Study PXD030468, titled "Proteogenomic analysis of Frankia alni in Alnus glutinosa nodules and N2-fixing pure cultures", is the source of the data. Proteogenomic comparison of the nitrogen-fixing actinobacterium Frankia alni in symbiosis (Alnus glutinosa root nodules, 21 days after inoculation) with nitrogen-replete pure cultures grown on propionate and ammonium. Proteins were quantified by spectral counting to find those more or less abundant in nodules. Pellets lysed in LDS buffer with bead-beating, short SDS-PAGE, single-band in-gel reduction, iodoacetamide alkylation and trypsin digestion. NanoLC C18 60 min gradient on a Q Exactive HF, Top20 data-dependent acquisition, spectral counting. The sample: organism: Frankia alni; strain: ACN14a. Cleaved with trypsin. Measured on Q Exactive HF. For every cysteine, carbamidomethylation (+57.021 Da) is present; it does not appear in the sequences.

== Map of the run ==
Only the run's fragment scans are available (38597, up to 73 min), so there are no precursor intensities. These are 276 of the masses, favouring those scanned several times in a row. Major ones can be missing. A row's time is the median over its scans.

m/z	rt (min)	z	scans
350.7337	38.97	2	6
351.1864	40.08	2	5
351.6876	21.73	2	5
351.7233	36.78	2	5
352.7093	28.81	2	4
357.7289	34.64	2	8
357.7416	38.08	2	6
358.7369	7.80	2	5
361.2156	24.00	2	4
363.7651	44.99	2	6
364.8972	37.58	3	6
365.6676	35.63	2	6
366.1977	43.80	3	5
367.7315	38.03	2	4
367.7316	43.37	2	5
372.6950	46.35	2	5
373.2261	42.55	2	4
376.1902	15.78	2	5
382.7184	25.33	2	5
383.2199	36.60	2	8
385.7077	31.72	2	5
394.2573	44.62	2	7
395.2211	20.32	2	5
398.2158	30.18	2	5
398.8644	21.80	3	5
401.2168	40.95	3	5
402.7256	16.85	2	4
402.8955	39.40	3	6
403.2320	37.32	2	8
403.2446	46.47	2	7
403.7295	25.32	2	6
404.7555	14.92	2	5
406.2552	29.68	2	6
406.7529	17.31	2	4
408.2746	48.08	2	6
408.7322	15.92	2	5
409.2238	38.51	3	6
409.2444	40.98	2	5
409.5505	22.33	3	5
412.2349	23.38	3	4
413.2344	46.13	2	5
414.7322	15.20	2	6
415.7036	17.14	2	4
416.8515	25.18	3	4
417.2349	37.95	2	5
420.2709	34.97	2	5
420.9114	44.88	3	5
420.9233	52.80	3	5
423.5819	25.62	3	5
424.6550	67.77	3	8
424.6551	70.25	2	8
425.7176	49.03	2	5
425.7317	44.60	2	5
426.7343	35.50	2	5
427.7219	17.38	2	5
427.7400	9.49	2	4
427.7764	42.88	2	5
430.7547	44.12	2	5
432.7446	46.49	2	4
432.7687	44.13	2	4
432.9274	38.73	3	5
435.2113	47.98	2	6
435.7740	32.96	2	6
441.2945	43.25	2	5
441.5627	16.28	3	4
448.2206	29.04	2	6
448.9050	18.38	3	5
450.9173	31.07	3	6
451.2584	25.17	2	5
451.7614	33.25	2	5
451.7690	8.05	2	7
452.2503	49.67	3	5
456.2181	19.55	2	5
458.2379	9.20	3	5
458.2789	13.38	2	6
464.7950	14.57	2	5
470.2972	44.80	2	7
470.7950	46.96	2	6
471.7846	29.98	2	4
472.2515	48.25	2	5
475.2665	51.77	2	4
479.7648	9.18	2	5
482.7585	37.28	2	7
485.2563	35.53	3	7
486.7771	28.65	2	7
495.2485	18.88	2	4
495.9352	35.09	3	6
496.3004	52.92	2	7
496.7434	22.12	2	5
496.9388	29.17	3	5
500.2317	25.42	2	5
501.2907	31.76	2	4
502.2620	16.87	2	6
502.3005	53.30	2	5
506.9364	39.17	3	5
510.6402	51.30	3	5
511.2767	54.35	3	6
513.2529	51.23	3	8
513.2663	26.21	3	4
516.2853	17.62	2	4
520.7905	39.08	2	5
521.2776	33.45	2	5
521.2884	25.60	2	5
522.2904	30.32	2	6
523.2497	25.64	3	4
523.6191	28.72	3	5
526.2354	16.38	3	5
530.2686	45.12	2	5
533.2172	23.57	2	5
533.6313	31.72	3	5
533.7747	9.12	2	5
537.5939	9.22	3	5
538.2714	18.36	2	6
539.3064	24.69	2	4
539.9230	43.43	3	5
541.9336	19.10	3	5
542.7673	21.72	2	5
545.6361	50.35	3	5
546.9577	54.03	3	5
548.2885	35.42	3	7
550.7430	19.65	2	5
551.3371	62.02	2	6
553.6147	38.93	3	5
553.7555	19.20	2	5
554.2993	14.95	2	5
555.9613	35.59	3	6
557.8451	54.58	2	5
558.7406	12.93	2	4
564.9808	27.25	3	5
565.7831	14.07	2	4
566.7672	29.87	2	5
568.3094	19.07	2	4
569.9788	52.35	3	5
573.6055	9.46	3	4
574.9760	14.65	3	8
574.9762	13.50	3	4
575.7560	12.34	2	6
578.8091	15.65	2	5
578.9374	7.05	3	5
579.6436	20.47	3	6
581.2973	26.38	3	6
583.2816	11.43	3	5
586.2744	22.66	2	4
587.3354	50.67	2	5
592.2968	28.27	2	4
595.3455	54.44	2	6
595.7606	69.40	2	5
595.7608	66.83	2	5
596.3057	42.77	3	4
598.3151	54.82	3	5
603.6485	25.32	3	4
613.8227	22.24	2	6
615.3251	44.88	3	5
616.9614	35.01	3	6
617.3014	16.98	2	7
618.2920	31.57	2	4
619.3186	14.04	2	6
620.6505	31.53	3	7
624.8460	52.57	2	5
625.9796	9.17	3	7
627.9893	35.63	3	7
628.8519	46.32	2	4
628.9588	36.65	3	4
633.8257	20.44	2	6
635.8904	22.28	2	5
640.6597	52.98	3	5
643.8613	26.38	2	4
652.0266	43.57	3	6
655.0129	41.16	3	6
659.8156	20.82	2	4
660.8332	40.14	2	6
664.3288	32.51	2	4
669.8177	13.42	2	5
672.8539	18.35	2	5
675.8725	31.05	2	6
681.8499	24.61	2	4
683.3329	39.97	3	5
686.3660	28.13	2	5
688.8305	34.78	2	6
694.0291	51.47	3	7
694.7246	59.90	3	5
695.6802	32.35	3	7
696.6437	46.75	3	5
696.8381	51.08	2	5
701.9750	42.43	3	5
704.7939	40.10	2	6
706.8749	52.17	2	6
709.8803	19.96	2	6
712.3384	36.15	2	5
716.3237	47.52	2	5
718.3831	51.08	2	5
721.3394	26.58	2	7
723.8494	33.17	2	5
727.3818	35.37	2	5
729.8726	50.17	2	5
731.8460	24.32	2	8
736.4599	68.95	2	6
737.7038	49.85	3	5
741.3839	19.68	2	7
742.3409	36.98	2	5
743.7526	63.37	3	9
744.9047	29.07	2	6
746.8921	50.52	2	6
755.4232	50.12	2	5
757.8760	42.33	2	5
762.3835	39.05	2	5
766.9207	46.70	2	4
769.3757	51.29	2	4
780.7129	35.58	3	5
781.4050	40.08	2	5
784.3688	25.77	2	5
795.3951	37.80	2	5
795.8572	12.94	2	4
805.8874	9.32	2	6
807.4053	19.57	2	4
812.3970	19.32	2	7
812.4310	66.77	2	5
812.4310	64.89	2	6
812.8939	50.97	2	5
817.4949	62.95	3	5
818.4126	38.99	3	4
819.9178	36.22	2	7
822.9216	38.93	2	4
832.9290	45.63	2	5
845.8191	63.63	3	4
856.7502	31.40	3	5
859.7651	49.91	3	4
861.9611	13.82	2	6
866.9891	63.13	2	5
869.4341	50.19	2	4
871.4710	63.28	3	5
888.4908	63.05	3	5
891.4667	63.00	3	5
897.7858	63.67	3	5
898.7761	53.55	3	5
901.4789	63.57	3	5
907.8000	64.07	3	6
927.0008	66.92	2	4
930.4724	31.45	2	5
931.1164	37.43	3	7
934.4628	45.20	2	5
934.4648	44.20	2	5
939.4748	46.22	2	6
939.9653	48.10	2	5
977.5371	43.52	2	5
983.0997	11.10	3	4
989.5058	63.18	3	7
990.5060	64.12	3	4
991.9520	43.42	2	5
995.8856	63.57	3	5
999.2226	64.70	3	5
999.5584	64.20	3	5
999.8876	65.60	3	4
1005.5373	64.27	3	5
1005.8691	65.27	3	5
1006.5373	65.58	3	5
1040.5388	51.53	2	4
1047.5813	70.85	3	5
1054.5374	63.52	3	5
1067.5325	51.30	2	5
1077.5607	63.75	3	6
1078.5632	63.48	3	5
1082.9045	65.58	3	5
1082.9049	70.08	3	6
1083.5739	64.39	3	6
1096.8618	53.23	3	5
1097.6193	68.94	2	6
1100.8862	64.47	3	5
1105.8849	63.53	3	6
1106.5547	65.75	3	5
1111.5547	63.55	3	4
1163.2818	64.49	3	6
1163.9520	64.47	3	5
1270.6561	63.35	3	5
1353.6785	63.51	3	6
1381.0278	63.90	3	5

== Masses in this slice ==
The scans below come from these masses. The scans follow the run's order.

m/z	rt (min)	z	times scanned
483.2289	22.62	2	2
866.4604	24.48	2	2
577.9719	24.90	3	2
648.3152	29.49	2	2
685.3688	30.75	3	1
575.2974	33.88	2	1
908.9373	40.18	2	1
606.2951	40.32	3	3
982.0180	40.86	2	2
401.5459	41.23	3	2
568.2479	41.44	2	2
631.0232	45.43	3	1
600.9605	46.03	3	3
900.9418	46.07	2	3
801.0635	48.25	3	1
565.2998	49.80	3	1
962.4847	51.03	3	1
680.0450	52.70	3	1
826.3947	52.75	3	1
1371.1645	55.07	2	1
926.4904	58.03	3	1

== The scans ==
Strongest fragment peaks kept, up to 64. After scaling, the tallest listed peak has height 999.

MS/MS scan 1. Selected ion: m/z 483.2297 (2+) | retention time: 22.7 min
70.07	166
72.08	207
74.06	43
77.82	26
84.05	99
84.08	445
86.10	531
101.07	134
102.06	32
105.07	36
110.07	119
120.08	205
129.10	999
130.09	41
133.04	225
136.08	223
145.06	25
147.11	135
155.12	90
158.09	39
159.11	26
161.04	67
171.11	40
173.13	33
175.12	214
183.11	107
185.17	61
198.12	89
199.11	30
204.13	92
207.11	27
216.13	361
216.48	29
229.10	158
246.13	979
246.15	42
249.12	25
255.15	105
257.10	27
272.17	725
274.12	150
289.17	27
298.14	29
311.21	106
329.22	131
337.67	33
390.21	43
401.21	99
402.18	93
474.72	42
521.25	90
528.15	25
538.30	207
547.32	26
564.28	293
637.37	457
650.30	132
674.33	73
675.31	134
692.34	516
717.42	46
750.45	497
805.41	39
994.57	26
Fragment ions: 175.12 (y1), 272.17 (y2), 401.21 (y3), 564.28 (y4), 692.34 (y5), 805.41 (y6), 274.12 (b2), 402.18 (b3), 158.09 (y1-NH3), 255.15 (y2-NH3), 674.33 (y5-H2O), 675.31 (y5-NH3), 337.67 (y5-H2O^2), 133.04 (a1), 246.13 (a2), 474.72 (parent-NH3^2), 70.07 (imm P), 84.05 (imm E-H2O), 86.10 (imm L/I), 101.07 (imm Q), 102.06 (imm E), 136.08 (imm Y)
ID: CLQYEPR, probability 0.99

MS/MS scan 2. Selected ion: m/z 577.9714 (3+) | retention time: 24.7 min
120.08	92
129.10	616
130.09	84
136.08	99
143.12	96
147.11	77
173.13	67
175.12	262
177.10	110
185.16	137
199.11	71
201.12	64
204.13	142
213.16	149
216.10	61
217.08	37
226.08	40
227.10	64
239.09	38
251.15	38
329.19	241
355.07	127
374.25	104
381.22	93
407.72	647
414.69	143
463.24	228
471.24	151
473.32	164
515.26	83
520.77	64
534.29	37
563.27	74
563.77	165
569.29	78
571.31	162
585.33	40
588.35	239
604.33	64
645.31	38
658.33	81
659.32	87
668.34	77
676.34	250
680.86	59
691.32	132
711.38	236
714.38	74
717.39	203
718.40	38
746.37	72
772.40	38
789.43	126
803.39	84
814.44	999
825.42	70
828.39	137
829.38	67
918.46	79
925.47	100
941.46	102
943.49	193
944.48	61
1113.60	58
Fragment ions: 175.12 (y1), 374.25 (y3), 473.32 (y4), 588.35 (y5), 717.39 (y6), 814.44 (y7), 407.72 (y7^2), 943.49 (y8), 1113.60 (y10), 676.34 (b7), 789.43 (b8), 918.46 (b9), 571.31 (y5-NH3), 925.47 (y8-H2O), 463.24 (y8-H2O^2), 658.33 (b7-H2O), 659.32 (b7-NH3), 772.40 (b8-NH3), 177.10 (a2), 199.11 (internal-EP-CO), 216.10 (internal-NT), 227.10 (internal-EP), 120.08 (imm F)
ID: GFKNTAGIEPEDVAKR, probability 0.99

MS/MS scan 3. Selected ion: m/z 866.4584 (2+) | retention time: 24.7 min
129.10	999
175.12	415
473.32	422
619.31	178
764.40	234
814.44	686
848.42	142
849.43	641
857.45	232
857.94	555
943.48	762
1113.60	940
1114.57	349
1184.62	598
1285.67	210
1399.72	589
Same neutral mass as scan 2, in a different charge state and at about the same time. Shared peaks include that scan's y1, y4, y7, y8 and y10.
Fragment ions: 175.12 (y1), 473.32 (y4), 814.44 (y7), 943.48 (y8), 1113.60 (y10), 1184.62 (y11), 1285.67 (y12), 1399.72 (y13), 764.40 (y14^2), 619.31 (b6), 857.45 (parent-H2O^2), 857.94 (parent-NH3^2)
ID: GFKNTAGIEPEDVAKR, probability 0.99

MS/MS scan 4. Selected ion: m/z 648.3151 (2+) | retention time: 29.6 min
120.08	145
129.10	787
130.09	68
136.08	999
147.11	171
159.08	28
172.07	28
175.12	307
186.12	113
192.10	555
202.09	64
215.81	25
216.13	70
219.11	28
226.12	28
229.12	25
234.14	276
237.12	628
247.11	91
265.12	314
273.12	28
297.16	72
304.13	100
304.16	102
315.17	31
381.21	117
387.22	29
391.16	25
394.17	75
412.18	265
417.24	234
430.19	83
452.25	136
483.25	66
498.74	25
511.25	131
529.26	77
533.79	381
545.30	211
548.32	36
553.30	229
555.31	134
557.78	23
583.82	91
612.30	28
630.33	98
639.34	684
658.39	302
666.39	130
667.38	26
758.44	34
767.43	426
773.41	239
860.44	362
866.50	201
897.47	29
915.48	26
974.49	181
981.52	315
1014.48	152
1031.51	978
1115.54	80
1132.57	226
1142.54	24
Fragment ions: 175.12 (y1), 304.16 (y2), 417.24 (y3), 545.30 (y4), 658.39 (y5), 773.41 (y6), 860.44 (y7), 974.49 (y8), 1031.51 (y9), 1132.57 (y10), 265.12 (b2), 1014.48 (y9-NH3), 1115.54 (y10-NH3), 557.78 (y10-H2O^2), 247.11 (b2-H2O), 304.13 (b3-H2O), 237.12 (a2), 159.08 (internal-TG), 172.07 (internal-GN), 229.12 (internal-DL), 273.12 (internal-TGN), 136.08 (imm Y)
ID: YTGNSDLQLER, probability 0.99
Further peaks fit a co-eluting peptide: EGKDVTITAFSK (2+), giving 147.11 (y1), 234.14 (y2), 315.17 (b3), 381.21 (y3), 430.19 (b4), 452.25 (y4), 529.26 (b5), 553.30 (y5), 767.43 (y7), 866.50 (y8), 915.48 (b9), 981.52 (y9)

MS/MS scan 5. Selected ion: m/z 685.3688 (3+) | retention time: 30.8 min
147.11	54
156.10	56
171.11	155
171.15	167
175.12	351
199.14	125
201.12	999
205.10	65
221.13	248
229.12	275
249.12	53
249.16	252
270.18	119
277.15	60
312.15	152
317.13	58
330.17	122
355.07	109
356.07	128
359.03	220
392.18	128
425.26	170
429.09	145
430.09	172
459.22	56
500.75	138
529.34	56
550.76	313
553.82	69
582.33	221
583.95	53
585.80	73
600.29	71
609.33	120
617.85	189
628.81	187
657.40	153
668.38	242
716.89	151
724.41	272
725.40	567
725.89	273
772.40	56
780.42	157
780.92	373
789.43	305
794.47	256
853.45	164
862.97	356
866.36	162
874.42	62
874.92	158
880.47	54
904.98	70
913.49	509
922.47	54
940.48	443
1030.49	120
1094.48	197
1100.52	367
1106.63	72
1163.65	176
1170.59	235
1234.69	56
Fragment ions: 175.12 (y1), 529.34 (y5), 657.40 (y6), 794.47 (y7), 1106.63 (y10), 553.82 (y10^2), 1163.65 (y11), 582.33 (y11^2), 1234.69 (y12), 617.85 (y12^2), 668.38 (y13^2), 725.40 (y14^2), 789.43 (y15^2), 862.97 (y16^2), 913.49 (y17^2), 609.33 (y17^3), 229.12 (b2), 330.17 (b3), 940.48 (b18^2), 716.89 (y14-NH3^2), 780.42 (y15-H2O^2), 780.92 (y15-NH3^2), 904.98 (y17-NH3^2), 312.15 (b3-H2O), 459.22 (b4-H2O), 874.92 (b17-H2O^2), 201.12 (a2), 171.11 (internal-AV), 221.13 (internal-TF-CO), 249.12 (internal-TF)
ID: DITFQNTAGPSKHQAVALR, probability 0.45; or DLTFQNTAGPSKHQAVALR, probability 0.45

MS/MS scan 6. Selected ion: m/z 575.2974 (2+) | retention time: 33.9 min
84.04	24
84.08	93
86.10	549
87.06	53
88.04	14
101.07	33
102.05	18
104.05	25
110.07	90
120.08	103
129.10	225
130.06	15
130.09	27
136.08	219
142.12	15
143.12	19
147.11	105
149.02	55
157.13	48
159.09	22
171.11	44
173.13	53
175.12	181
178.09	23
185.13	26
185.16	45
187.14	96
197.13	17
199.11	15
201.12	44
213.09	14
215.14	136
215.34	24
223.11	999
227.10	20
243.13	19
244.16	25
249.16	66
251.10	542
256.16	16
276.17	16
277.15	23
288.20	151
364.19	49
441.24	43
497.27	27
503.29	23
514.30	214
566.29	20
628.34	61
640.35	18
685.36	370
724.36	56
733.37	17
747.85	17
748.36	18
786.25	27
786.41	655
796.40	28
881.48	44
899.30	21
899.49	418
Fragment ions: 175.12 (y1), 288.20 (y2), 514.30 (y4), 628.34 (y5), 685.36 (y6), 786.41 (y7), 899.49 (y8), 251.10 (b2), 364.19 (b3), 497.27 (y4-NH3), 881.48 (y8-H2O), 441.24 (y8-H2O^2), 223.11 (a2), 566.29 (parent-H2O^2), 187.14 (internal-LT-CO), 197.13 (internal-LT-H2O), 199.11 (internal-PE-CO), 215.14 (internal-LT), 227.10 (internal-PE), 243.13 (internal-EI), 249.16 (internal-YL-CO), 277.15 (internal-YL), 84.04 (imm E-H2O), 86.10 (imm L/I), 87.06 (imm N), 102.05 (imm E), 136.08 (imm Y)
ID: SYLTGNPEIR, probability 0.99

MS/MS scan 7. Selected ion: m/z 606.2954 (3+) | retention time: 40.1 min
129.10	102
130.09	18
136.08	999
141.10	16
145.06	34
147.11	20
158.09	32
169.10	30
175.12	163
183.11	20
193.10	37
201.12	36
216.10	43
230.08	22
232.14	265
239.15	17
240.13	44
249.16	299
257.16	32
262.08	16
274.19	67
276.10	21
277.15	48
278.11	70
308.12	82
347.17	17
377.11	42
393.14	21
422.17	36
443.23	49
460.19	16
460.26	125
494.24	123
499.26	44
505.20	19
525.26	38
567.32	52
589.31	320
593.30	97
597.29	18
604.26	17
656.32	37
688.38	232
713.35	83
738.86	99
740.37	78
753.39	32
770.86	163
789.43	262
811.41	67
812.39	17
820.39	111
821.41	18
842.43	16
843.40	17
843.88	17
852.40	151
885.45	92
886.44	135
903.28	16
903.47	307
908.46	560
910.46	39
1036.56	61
Fragment ions: 175.12 (y1), 232.14 (y2), 347.17 (y3), 494.24 (y4), 593.30 (y5), 740.37 (y6), 811.41 (y7), 908.46 (y8), 1036.56 (y9), 656.32 (y11^2), 713.35 (y12^2), 770.86 (y13^2), 852.40 (y14^2), 277.15 (b2), 158.09 (y1-NH3), 738.86 (y13-CH4SO^2), 820.39 (y14-CH4SO^2), 843.40 (y14-H2O^2), 843.88 (y14-NH3^2), 249.16 (a2), 141.10 (internal-PA-CO), 169.10 (internal-PA), 230.08 (internal-DN), 257.16 (internal-QK), 262.08 (internal-NM[+15.9949]), 276.10 (internal-M[+15.9949]Q), 377.11 (internal-DNM[+15.9949]), 393.14 (internal-YDN), 136.08 (imm Y)
ID: IYDNM[+15.9949]QKPAFVFDGR, probability 0.99

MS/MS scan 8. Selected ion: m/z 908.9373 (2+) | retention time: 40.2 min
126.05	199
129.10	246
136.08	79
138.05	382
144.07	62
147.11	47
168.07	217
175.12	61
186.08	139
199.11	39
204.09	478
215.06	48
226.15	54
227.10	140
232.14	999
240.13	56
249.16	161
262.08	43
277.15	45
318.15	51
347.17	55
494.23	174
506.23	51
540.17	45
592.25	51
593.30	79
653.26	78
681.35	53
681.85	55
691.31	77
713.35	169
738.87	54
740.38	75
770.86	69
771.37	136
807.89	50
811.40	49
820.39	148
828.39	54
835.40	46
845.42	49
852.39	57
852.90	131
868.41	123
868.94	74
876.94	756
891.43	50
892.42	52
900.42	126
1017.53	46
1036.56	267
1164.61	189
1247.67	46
Same neutral mass as scan 7, at another charge and at about the same time. Shared peaks include that scan's y3, y4, y5, y6, y9, y12^2, y13^2 and y14^2.
Fragment ions: 175.12 (y1), 232.14 (y2), 347.17 (y3), 494.23 (y4), 593.30 (y5), 740.38 (y6), 1036.56 (y9), 1164.61 (y10), 713.35 (y12^2), 770.86 (y13^2), 852.39 (y14^2), 277.15 (b2), 506.23 (b4), 653.26 (b5), 891.43 (y8-NH3), 681.35 (y12-CH4SO^2), 738.87 (y13-CH4SO^2), 820.39 (y14-CH4SO^2), 845.42 (b7-CH4SO), 249.16 (a2), 876.94 (parent-CH4SO^2), 900.42 (parent-NH3^2), 226.15 (internal-KP), 262.08 (internal-NM[+15.9949]), 540.17 (internal-YDNM[+15.9949]), 136.08 (imm Y), 681.85 (y12-CH4SO^2 M+1)
ID: IYDNM[+15.9949]QKPAFVFDGR, probability 0.99

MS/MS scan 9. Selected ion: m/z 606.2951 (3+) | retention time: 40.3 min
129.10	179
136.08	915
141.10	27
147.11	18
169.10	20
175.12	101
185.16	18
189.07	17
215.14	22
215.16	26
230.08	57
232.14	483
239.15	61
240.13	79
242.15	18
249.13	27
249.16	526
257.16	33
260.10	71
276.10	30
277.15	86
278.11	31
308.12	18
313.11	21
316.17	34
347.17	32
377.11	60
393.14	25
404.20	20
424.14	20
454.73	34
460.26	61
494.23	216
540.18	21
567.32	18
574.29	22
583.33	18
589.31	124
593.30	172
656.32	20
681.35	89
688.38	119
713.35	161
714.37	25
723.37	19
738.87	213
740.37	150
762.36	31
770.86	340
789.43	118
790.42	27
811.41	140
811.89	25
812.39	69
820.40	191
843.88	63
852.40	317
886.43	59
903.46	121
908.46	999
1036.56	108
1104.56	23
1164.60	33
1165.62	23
The same precursor as scan 7 and at about the same time. The peaks in common include that scan's y5, y6, y7, y8, y9, y12^2, y13^2 and y14^2.
Fragment ions: 175.12 (y1), 232.14 (y2), 347.17 (y3), 494.23 (y4), 593.30 (y5), 740.37 (y6), 811.41 (y7), 908.46 (y8), 454.73 (y8^2), 1036.56 (y9), 713.35 (y12^2), 770.86 (y13^2), 852.40 (y14^2), 277.15 (b2), 574.29 (y10-NH3^2), 681.35 (y12-CH4SO^2), 738.87 (y13-CH4SO^2), 762.36 (y13-NH3^2), 820.40 (y14-CH4SO^2), 843.88 (y14-NH3^2), 249.16 (a2), 141.10 (internal-PA-CO), 169.10 (internal-PA), 230.08 (internal-DN), 257.16 (internal-QK), 276.10 (internal-M[+15.9949]Q), 316.17 (internal-PAF), 377.11 (internal-DNM[+15.9949]), 393.14 (internal-YDN), 404.20 (internal-M[+15.9949]QK), 540.18 (internal-YDNM[+15.9949]), 136.08 (imm Y)
ID: IYDNM[+15.9949]QKPAFVFDGR, probability 0.99

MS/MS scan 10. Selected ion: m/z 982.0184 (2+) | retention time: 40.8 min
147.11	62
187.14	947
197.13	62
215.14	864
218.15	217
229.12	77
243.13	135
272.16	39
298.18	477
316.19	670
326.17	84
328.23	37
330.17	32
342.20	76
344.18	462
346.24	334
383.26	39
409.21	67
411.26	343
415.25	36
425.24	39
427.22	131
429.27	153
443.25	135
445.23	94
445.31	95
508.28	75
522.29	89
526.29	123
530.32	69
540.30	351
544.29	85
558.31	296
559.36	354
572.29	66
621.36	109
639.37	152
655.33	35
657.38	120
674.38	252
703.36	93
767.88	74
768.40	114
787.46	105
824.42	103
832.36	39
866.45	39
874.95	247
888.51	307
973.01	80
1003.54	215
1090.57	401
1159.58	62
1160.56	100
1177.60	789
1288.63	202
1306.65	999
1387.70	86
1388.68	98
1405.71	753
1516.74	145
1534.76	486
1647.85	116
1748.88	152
Fragment ions: no ion series assigned
ID: not identified

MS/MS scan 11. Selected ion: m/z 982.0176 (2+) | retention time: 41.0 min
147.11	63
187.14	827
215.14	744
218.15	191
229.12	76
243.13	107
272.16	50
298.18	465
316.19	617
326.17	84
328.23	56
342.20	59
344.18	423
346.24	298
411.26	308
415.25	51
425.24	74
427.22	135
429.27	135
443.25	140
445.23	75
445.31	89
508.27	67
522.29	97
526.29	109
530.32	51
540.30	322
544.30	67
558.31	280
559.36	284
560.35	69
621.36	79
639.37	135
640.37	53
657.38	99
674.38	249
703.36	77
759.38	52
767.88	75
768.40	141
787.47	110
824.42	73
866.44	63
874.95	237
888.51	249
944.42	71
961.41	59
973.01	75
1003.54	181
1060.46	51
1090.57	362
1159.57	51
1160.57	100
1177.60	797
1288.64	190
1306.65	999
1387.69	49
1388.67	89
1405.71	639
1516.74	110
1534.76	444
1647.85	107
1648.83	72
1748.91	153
Fragment ions: no ion series assigned
ID: no reliable match

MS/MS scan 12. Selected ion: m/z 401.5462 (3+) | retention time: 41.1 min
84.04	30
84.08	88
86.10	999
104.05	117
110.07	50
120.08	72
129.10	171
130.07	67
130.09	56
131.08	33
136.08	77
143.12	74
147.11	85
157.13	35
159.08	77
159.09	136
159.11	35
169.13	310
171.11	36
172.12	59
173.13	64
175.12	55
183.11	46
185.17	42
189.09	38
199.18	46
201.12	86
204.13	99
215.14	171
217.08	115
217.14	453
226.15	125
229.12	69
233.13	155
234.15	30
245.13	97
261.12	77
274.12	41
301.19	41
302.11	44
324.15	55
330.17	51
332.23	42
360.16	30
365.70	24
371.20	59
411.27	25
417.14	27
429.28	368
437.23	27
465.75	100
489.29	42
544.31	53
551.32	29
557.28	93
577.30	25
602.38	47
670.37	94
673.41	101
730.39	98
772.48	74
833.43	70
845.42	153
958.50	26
Fragment ions: 147.11 (y1), 204.13 (y2), 332.23 (y3), 429.28 (y4), 215.14 (y4^2), 544.31 (y5), 730.39 (y6), 365.70 (y6^2), 845.42 (y7), 958.50 (y8), 245.13 (b2), 129.10 (y1-H2O), 130.09 (y1-NH3), 411.27 (y4-H2O), 217.14 (a2), 201.12 (internal-LD-CO), 226.15 (internal-PK), 229.12 (internal-LD), 274.12 (internal-DW-CO), 302.11 (internal-DW), 360.16 (internal-MLD), 417.14 (internal-DWD), 84.08 (imm K-NH3), 86.10 (imm L/I), 104.05 (imm M), 159.09 (imm W)
ID: IMLDWDPKGK, probability 0.99
Further peaks fit a co-eluting peptide: TGLPYIWHSK (3+), giving 159.08 (b2), 234.15 (y2), 371.20 (y3), 557.28 (y4), 670.37 (y5), 833.43 (y6)

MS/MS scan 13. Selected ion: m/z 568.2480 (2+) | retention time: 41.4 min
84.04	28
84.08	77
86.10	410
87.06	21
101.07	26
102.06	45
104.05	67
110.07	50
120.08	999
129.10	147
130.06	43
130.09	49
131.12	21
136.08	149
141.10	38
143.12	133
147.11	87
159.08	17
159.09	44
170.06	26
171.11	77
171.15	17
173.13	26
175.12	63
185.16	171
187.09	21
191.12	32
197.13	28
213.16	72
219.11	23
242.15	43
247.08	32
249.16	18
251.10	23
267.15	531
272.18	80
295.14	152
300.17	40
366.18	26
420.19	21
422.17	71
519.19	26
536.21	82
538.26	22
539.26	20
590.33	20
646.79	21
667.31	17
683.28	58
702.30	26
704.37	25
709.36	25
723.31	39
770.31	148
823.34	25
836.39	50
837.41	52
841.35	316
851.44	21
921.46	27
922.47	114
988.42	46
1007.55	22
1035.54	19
Fragment ions: 147.11 (y1), 422.17 (y3), 536.21 (y4), 683.28 (y5), 770.31 (y6), 841.35 (y7), 988.42 (y8), 295.14 (b2), 366.18 (b3), 129.10 (y1-H2O), 130.09 (y1-NH3), 519.19 (y4-NH3), 823.34 (y7-H2O), 267.15 (a2), 159.08 (internal-AS), 191.12 (internal-FA-CO), 219.11 (internal-FA), 420.19 (internal-ASFN), 84.08 (imm K-NH3), 87.06 (imm N), 120.08 (imm F)
ID: FFASFNCDK, probability 0.99

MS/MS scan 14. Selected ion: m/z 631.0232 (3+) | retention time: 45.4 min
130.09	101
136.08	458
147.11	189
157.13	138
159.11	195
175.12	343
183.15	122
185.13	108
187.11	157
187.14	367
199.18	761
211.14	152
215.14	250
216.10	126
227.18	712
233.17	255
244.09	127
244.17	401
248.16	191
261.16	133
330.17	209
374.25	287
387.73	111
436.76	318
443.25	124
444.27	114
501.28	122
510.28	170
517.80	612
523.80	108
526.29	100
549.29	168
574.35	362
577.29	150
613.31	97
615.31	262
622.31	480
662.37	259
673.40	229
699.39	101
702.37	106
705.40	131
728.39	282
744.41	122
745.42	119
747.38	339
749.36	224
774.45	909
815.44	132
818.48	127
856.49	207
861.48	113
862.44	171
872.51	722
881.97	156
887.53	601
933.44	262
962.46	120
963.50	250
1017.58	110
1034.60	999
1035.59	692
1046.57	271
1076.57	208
Fragment ions: 147.11 (y1), 248.16 (y2), 549.29 (y5), 662.37 (y6), 872.51 (y8), 436.76 (y8^2), 881.97 (y17^2), 615.31 (b7), 728.39 (b8), 856.49 (b9), 510.28 (b10^2), 130.09 (y1-NH3), 501.28 (b10-H2O^2), 526.29 (internal-PLISD), 136.08 (imm Y)
ID: KSGGLGDLKYPLISDVTK, probability 0.99

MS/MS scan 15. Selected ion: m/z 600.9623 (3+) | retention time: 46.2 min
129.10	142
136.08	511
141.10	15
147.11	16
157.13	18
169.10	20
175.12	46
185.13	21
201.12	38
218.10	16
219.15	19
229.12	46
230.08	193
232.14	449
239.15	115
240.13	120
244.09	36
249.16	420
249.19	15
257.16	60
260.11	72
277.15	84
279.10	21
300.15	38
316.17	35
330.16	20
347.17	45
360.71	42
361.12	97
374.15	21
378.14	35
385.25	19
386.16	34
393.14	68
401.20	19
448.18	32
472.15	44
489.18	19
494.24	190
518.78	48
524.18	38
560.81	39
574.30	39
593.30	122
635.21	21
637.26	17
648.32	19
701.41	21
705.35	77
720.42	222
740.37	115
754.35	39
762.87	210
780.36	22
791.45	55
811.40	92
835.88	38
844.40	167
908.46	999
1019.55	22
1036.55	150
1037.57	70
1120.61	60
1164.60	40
Relative to scan 8, this peptide measures about 15.99 Da lighter. The peaks in common include scan 8's y1, y2, y3, y4, y5, y6, y9 and y10. Moved by the same mass, divided by the ion's charge: that scan's b5 to 637.26, y12^2 to 705.35, y13^2 to 762.87, y14^2 to 844.40.
Fragment ions: 175.12 (y1), 232.14 (y2), 347.17 (y3), 494.24 (y4), 593.30 (y5), 740.37 (y6), 811.40 (y7), 908.46 (y8), 1036.55 (y9), 518.78 (y9^2), 1164.60 (y10), 648.32 (y11^2), 705.35 (y12^2), 762.87 (y13^2), 844.40 (y14^2), 277.15 (b2), 637.26 (b5), 574.30 (y10-NH3^2), 754.35 (y13-NH3^2), 835.88 (y14-NH3^2), 249.16 (a2), 141.10 (internal-PA-CO), 169.10 (internal-PA), 230.08 (internal-DN), 257.16 (internal-QK), 260.11 (internal-MQ), 279.10 (internal-YD), 316.17 (internal-PAF), 361.12 (internal-DNM), 374.15 (internal-NMQ), 393.14 (internal-YDN), 524.18 (internal-YDNM), 136.08 (imm Y)
ID: IYDNMQKPAFVFDGR, probability 0.99

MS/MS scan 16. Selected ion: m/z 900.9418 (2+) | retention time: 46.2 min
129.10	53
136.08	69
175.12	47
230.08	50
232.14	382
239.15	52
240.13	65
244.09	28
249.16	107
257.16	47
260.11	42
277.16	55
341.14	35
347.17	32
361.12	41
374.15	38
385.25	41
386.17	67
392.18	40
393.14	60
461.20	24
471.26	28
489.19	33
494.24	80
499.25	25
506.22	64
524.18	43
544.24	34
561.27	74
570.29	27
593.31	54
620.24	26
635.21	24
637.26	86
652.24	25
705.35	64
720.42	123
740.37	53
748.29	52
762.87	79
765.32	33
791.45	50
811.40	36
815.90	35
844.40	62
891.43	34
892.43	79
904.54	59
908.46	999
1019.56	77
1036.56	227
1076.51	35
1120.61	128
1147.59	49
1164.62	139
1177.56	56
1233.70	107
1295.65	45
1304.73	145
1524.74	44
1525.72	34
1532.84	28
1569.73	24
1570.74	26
The same neutral mass as scan 15, in a different charge state and at about the same time. Shared peaks include scan 15's y6, y7, y8, y9, y10, y12^2, y13^2 and y14^2.
Fragment ions: 175.12 (y1), 232.14 (y2), 347.17 (y3), 494.24 (y4), 593.31 (y5), 740.37 (y6), 811.40 (y7), 908.46 (y8), 1036.56 (y9), 1164.62 (y10), 1295.65 (y11), 705.35 (y12^2), 1524.74 (y13), 762.87 (y13^2), 844.40 (y14^2), 277.16 (b2), 392.18 (b3), 506.22 (b4), 637.26 (b5), 765.32 (b6), 1569.73 (b13), 891.43 (y8-NH3), 1147.59 (y10-NH3), 620.24 (b5-NH3), 748.29 (b6-NH3), 249.16 (a2), 892.43 (parent-NH3^2), 230.08 (internal-DN), 257.16 (internal-QK), 260.11 (internal-MQ), 361.12 (internal-DNM), 374.15 (internal-NMQ), 393.14 (internal-YDN), 524.18 (internal-YDNM), 136.08 (imm Y), 1570.74 (b13 M+1)
ID: IYDNMQKPAFVFDGR, probability 0.99

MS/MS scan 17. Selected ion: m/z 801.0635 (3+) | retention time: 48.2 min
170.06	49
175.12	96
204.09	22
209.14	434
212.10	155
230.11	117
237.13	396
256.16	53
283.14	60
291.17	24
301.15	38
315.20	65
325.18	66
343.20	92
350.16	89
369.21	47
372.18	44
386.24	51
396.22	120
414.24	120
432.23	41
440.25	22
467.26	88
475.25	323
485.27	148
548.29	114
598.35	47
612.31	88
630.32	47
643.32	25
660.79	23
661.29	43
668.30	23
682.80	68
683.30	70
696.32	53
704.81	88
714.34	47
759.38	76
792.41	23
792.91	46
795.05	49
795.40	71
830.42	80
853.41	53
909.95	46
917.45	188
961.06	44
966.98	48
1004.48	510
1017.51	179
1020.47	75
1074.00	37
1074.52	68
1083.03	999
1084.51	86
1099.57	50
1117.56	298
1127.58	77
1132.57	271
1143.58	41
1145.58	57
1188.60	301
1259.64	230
Fragment ions: no ion series assigned
ID: none found

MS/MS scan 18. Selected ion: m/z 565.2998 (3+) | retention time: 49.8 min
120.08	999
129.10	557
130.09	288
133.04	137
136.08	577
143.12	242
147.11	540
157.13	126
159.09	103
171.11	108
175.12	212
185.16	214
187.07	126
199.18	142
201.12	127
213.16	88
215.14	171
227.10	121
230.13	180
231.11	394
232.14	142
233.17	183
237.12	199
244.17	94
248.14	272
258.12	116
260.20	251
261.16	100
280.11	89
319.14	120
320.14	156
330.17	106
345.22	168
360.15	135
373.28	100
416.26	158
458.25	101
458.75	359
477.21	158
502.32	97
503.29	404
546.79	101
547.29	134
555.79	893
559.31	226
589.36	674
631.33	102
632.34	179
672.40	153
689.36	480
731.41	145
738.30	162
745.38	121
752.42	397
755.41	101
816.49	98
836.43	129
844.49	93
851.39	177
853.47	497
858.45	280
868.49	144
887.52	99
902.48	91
Fragment ions: 175.12 (y1), 232.14 (y2), 345.22 (y3), 416.26 (y4), 503.29 (y5), 632.34 (y6), 689.36 (y7), 836.43 (y8), 559.31 (b5), 672.40 (b6), 858.45 (b8), 330.17 (internal-DTI), 120.08 (imm F)
ID: KTDTIIADFGESAIGR, probability 0.45; or KTDTLIADFGESAIGR, probability 0.45

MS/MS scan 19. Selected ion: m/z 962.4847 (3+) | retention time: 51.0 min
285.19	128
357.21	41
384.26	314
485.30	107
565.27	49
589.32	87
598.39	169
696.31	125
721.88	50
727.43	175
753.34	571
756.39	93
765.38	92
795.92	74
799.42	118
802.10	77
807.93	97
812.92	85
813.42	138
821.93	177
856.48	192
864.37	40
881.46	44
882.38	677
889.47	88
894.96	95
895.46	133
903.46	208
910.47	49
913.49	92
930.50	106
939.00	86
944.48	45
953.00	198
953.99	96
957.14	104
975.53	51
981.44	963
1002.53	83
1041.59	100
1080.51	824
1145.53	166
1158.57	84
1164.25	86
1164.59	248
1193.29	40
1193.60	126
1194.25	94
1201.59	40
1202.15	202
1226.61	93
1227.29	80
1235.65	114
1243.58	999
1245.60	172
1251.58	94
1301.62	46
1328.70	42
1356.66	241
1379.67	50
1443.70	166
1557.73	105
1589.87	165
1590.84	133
Fragment ions: 565.27 (y4), 696.31 (y5), 753.34 (y6), 882.38 (y7), 981.44 (y8), 1080.51 (y9), 1243.58 (y10), 1356.66 (y11), 1443.70 (y12), 1557.73 (y13), 1251.58 (y22^2), 285.19 (b3), 384.26 (b4), 485.30 (b5), 598.39 (b6), 727.43 (b7), 856.48 (b8), 913.49 (b9), 1041.59 (b10), 1328.70 (b13), 721.88 (b14^2), 765.38 (b15^2), 821.93 (b16^2), 903.46 (b17^2), 953.00 (b18^2), 1002.53 (b19^2), 864.37 (y7-H2O), 756.39 (b15-H2O^2), 812.92 (b16-H2O^2), 813.42 (b16-NH3^2), 894.96 (b17-NH3^2), 944.48 (b18-NH3^2), 357.21 (internal-GVVT), 895.46 (b17-NH3^2 M+1)
ID: KGVVTLEEGKSAENSLYVVEGMQFDR, probability 0.99

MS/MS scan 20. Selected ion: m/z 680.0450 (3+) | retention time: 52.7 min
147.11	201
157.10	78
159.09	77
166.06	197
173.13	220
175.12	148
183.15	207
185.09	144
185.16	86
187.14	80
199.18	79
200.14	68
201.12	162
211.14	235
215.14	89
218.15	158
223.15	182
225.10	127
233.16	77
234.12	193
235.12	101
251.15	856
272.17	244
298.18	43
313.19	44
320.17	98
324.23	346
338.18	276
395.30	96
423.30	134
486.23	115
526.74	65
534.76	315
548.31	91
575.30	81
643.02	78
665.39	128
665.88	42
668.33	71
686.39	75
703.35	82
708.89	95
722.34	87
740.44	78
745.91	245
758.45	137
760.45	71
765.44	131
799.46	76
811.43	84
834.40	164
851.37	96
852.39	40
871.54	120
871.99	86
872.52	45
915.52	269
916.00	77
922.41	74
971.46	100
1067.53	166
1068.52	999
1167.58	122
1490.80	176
Fragment ions: 147.11 (y1), 218.15 (y2), 834.40 (y7), 971.46 (y8), 486.23 (y8^2), 1068.52 (y9), 534.76 (y9^2), 1167.58 (y10), 1490.80 (y13), 745.91 (y13^2), 251.15 (b2), 338.18 (b3), 548.31 (b5), 758.45 (b7), 871.54 (b8), 200.14 (y2-H2O), 201.12 (y2-NH3), 320.17 (b3-H2O), 740.44 (b7-H2O), 223.15 (a2), 157.10 (internal-SP-CO), 183.15 (internal-PI-CO), 185.09 (internal-SP), 211.14 (internal-PI), 225.10 (internal-HS), 235.12 (internal-PH), 298.18 (internal-SPI), 324.23 (internal-IPL), 423.30 (internal-PLLV)
ID: LHSPIPLLVPHMNLEEAK, probability 0.99

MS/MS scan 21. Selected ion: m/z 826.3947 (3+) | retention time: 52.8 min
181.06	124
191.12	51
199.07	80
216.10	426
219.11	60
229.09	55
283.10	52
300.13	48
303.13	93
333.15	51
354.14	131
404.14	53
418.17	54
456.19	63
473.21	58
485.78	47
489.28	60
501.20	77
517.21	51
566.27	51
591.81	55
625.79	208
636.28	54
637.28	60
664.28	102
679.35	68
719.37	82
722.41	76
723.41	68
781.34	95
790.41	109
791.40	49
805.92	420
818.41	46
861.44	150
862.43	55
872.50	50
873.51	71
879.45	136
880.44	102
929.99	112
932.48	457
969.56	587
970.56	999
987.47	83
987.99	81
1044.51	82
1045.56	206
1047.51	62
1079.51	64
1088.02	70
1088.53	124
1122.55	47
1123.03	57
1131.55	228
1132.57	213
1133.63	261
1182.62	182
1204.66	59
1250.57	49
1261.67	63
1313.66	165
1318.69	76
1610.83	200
Fragment ions: 489.28 (y4), 719.37 (y6), 790.41 (y7), 861.44 (y8), 932.48 (y9), 1045.56 (y10), 1182.62 (y11), 591.81 (y11^2), 1313.66 (y12), 1610.83 (y15), 805.92 (y15^2), 879.45 (y16^2), 929.99 (y17^2), 1044.51 (y19^2), 1088.02 (y20^2), 1131.55 (y21^2), 216.10 (b2), 303.13 (b3), 1079.51 (y20-NH3^2), 1122.55 (y21-H2O^2), 1123.03 (y21-NH3^2), 199.07 (b2-NH3), 404.14 (internal-SSND)
ID: SQSSNDTFPTVMHIAAATEINSR, probability 0.99

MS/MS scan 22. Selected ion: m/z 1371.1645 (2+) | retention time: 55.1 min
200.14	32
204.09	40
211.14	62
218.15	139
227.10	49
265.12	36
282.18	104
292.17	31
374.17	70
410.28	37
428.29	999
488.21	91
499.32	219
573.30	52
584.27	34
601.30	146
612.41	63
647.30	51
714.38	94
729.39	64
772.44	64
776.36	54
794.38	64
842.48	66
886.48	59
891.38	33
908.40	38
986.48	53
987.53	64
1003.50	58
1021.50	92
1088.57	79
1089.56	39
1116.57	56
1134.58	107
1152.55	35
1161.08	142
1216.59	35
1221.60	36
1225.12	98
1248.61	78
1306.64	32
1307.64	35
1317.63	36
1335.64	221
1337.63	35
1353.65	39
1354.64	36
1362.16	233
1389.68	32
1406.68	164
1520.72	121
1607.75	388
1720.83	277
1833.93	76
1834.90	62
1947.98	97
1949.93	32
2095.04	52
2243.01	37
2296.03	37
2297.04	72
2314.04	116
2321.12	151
Fragment ions: no ion series assigned
ID: none found

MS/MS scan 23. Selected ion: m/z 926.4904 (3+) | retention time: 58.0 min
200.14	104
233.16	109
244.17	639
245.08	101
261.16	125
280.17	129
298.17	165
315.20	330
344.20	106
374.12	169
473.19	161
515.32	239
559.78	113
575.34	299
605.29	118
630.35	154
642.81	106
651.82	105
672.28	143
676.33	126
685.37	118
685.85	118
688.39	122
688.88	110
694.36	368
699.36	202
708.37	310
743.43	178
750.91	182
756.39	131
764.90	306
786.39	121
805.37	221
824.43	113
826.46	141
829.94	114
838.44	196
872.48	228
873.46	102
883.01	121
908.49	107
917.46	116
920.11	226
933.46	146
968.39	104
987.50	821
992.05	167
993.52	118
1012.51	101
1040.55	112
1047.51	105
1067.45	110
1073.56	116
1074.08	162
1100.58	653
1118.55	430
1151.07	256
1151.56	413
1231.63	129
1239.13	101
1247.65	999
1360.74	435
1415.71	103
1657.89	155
Fragment ions: 244.17 (y2), 315.20 (y3), 515.32 (y5), 630.35 (y6), 743.43 (y7), 872.48 (y8), 987.50 (y9), 1100.58 (y10), 1247.65 (y11), 1360.74 (y12), 1657.89 (y15), 200.14 (b2), 605.29 (b5), 676.33 (b6), 805.37 (b7), 933.46 (b8), 1047.51 (b9), 1118.55 (b10), 559.78 (b10^2), 651.82 (b12^2), 1415.71 (b13), 708.37 (b13^2), 764.90 (b14^2), 838.44 (b15^2), 1073.56 (b19^2), 298.17 (y3-NH3), 642.81 (b12-H2O^2), 699.36 (b13-H2O^2), 756.39 (b14-NH3^2), 829.94 (b15-NH3^2), 233.16 (internal-IF-CO), 245.08 (internal-DE), 261.16 (internal-IF), 473.19 (internal-DEID)
ID: KAFEEAEKNAPSIIFIDEIDSIAPK picked at isotope +2, probability 0.65; or KAFEEAEKNAPSIIFIDELDSIAPK picked at isotope +2, probability 0.30

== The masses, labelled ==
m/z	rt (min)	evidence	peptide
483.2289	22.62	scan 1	CLQYEPR
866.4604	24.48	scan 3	GFKNTAGIEPEDVAKR
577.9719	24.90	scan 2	GFKNTAGIEPEDVAKR
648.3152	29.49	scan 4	YTGNSDLQLER
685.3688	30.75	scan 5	DITFQNTAGPSKHQAVALR (I or L uncertain)
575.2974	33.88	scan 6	SYLTGNPEIR
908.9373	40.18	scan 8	IYDNM[+15.9949]QKPAFVFDGR
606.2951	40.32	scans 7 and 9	IYDNM[+15.9949]QKPAFVFDGR
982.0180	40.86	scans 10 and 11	unknown
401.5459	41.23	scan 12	IMLDWDPKGK
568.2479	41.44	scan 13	FFASFNCDK
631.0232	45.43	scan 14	KSGGLGDLKYPLISDVTK
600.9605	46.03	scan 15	IYDNMQKPAFVFDGR
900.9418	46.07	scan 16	IYDNMQKPAFVFDGR
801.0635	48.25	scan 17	unknown
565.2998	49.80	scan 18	KTDTIIADFGESAIGR (I or L uncertain)
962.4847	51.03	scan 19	KGVVTLEEGKSAENSLYVVEGMQFDR
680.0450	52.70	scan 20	LHSPIPLLVPHMNLEEAK
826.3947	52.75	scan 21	SQSSNDTFPTVMHIAAATEINSR
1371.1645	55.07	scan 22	unknown
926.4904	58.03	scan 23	KAFEEAEKNAPSIIFIDEIDSIAPK picked at isotope +2 (I or L uncertain)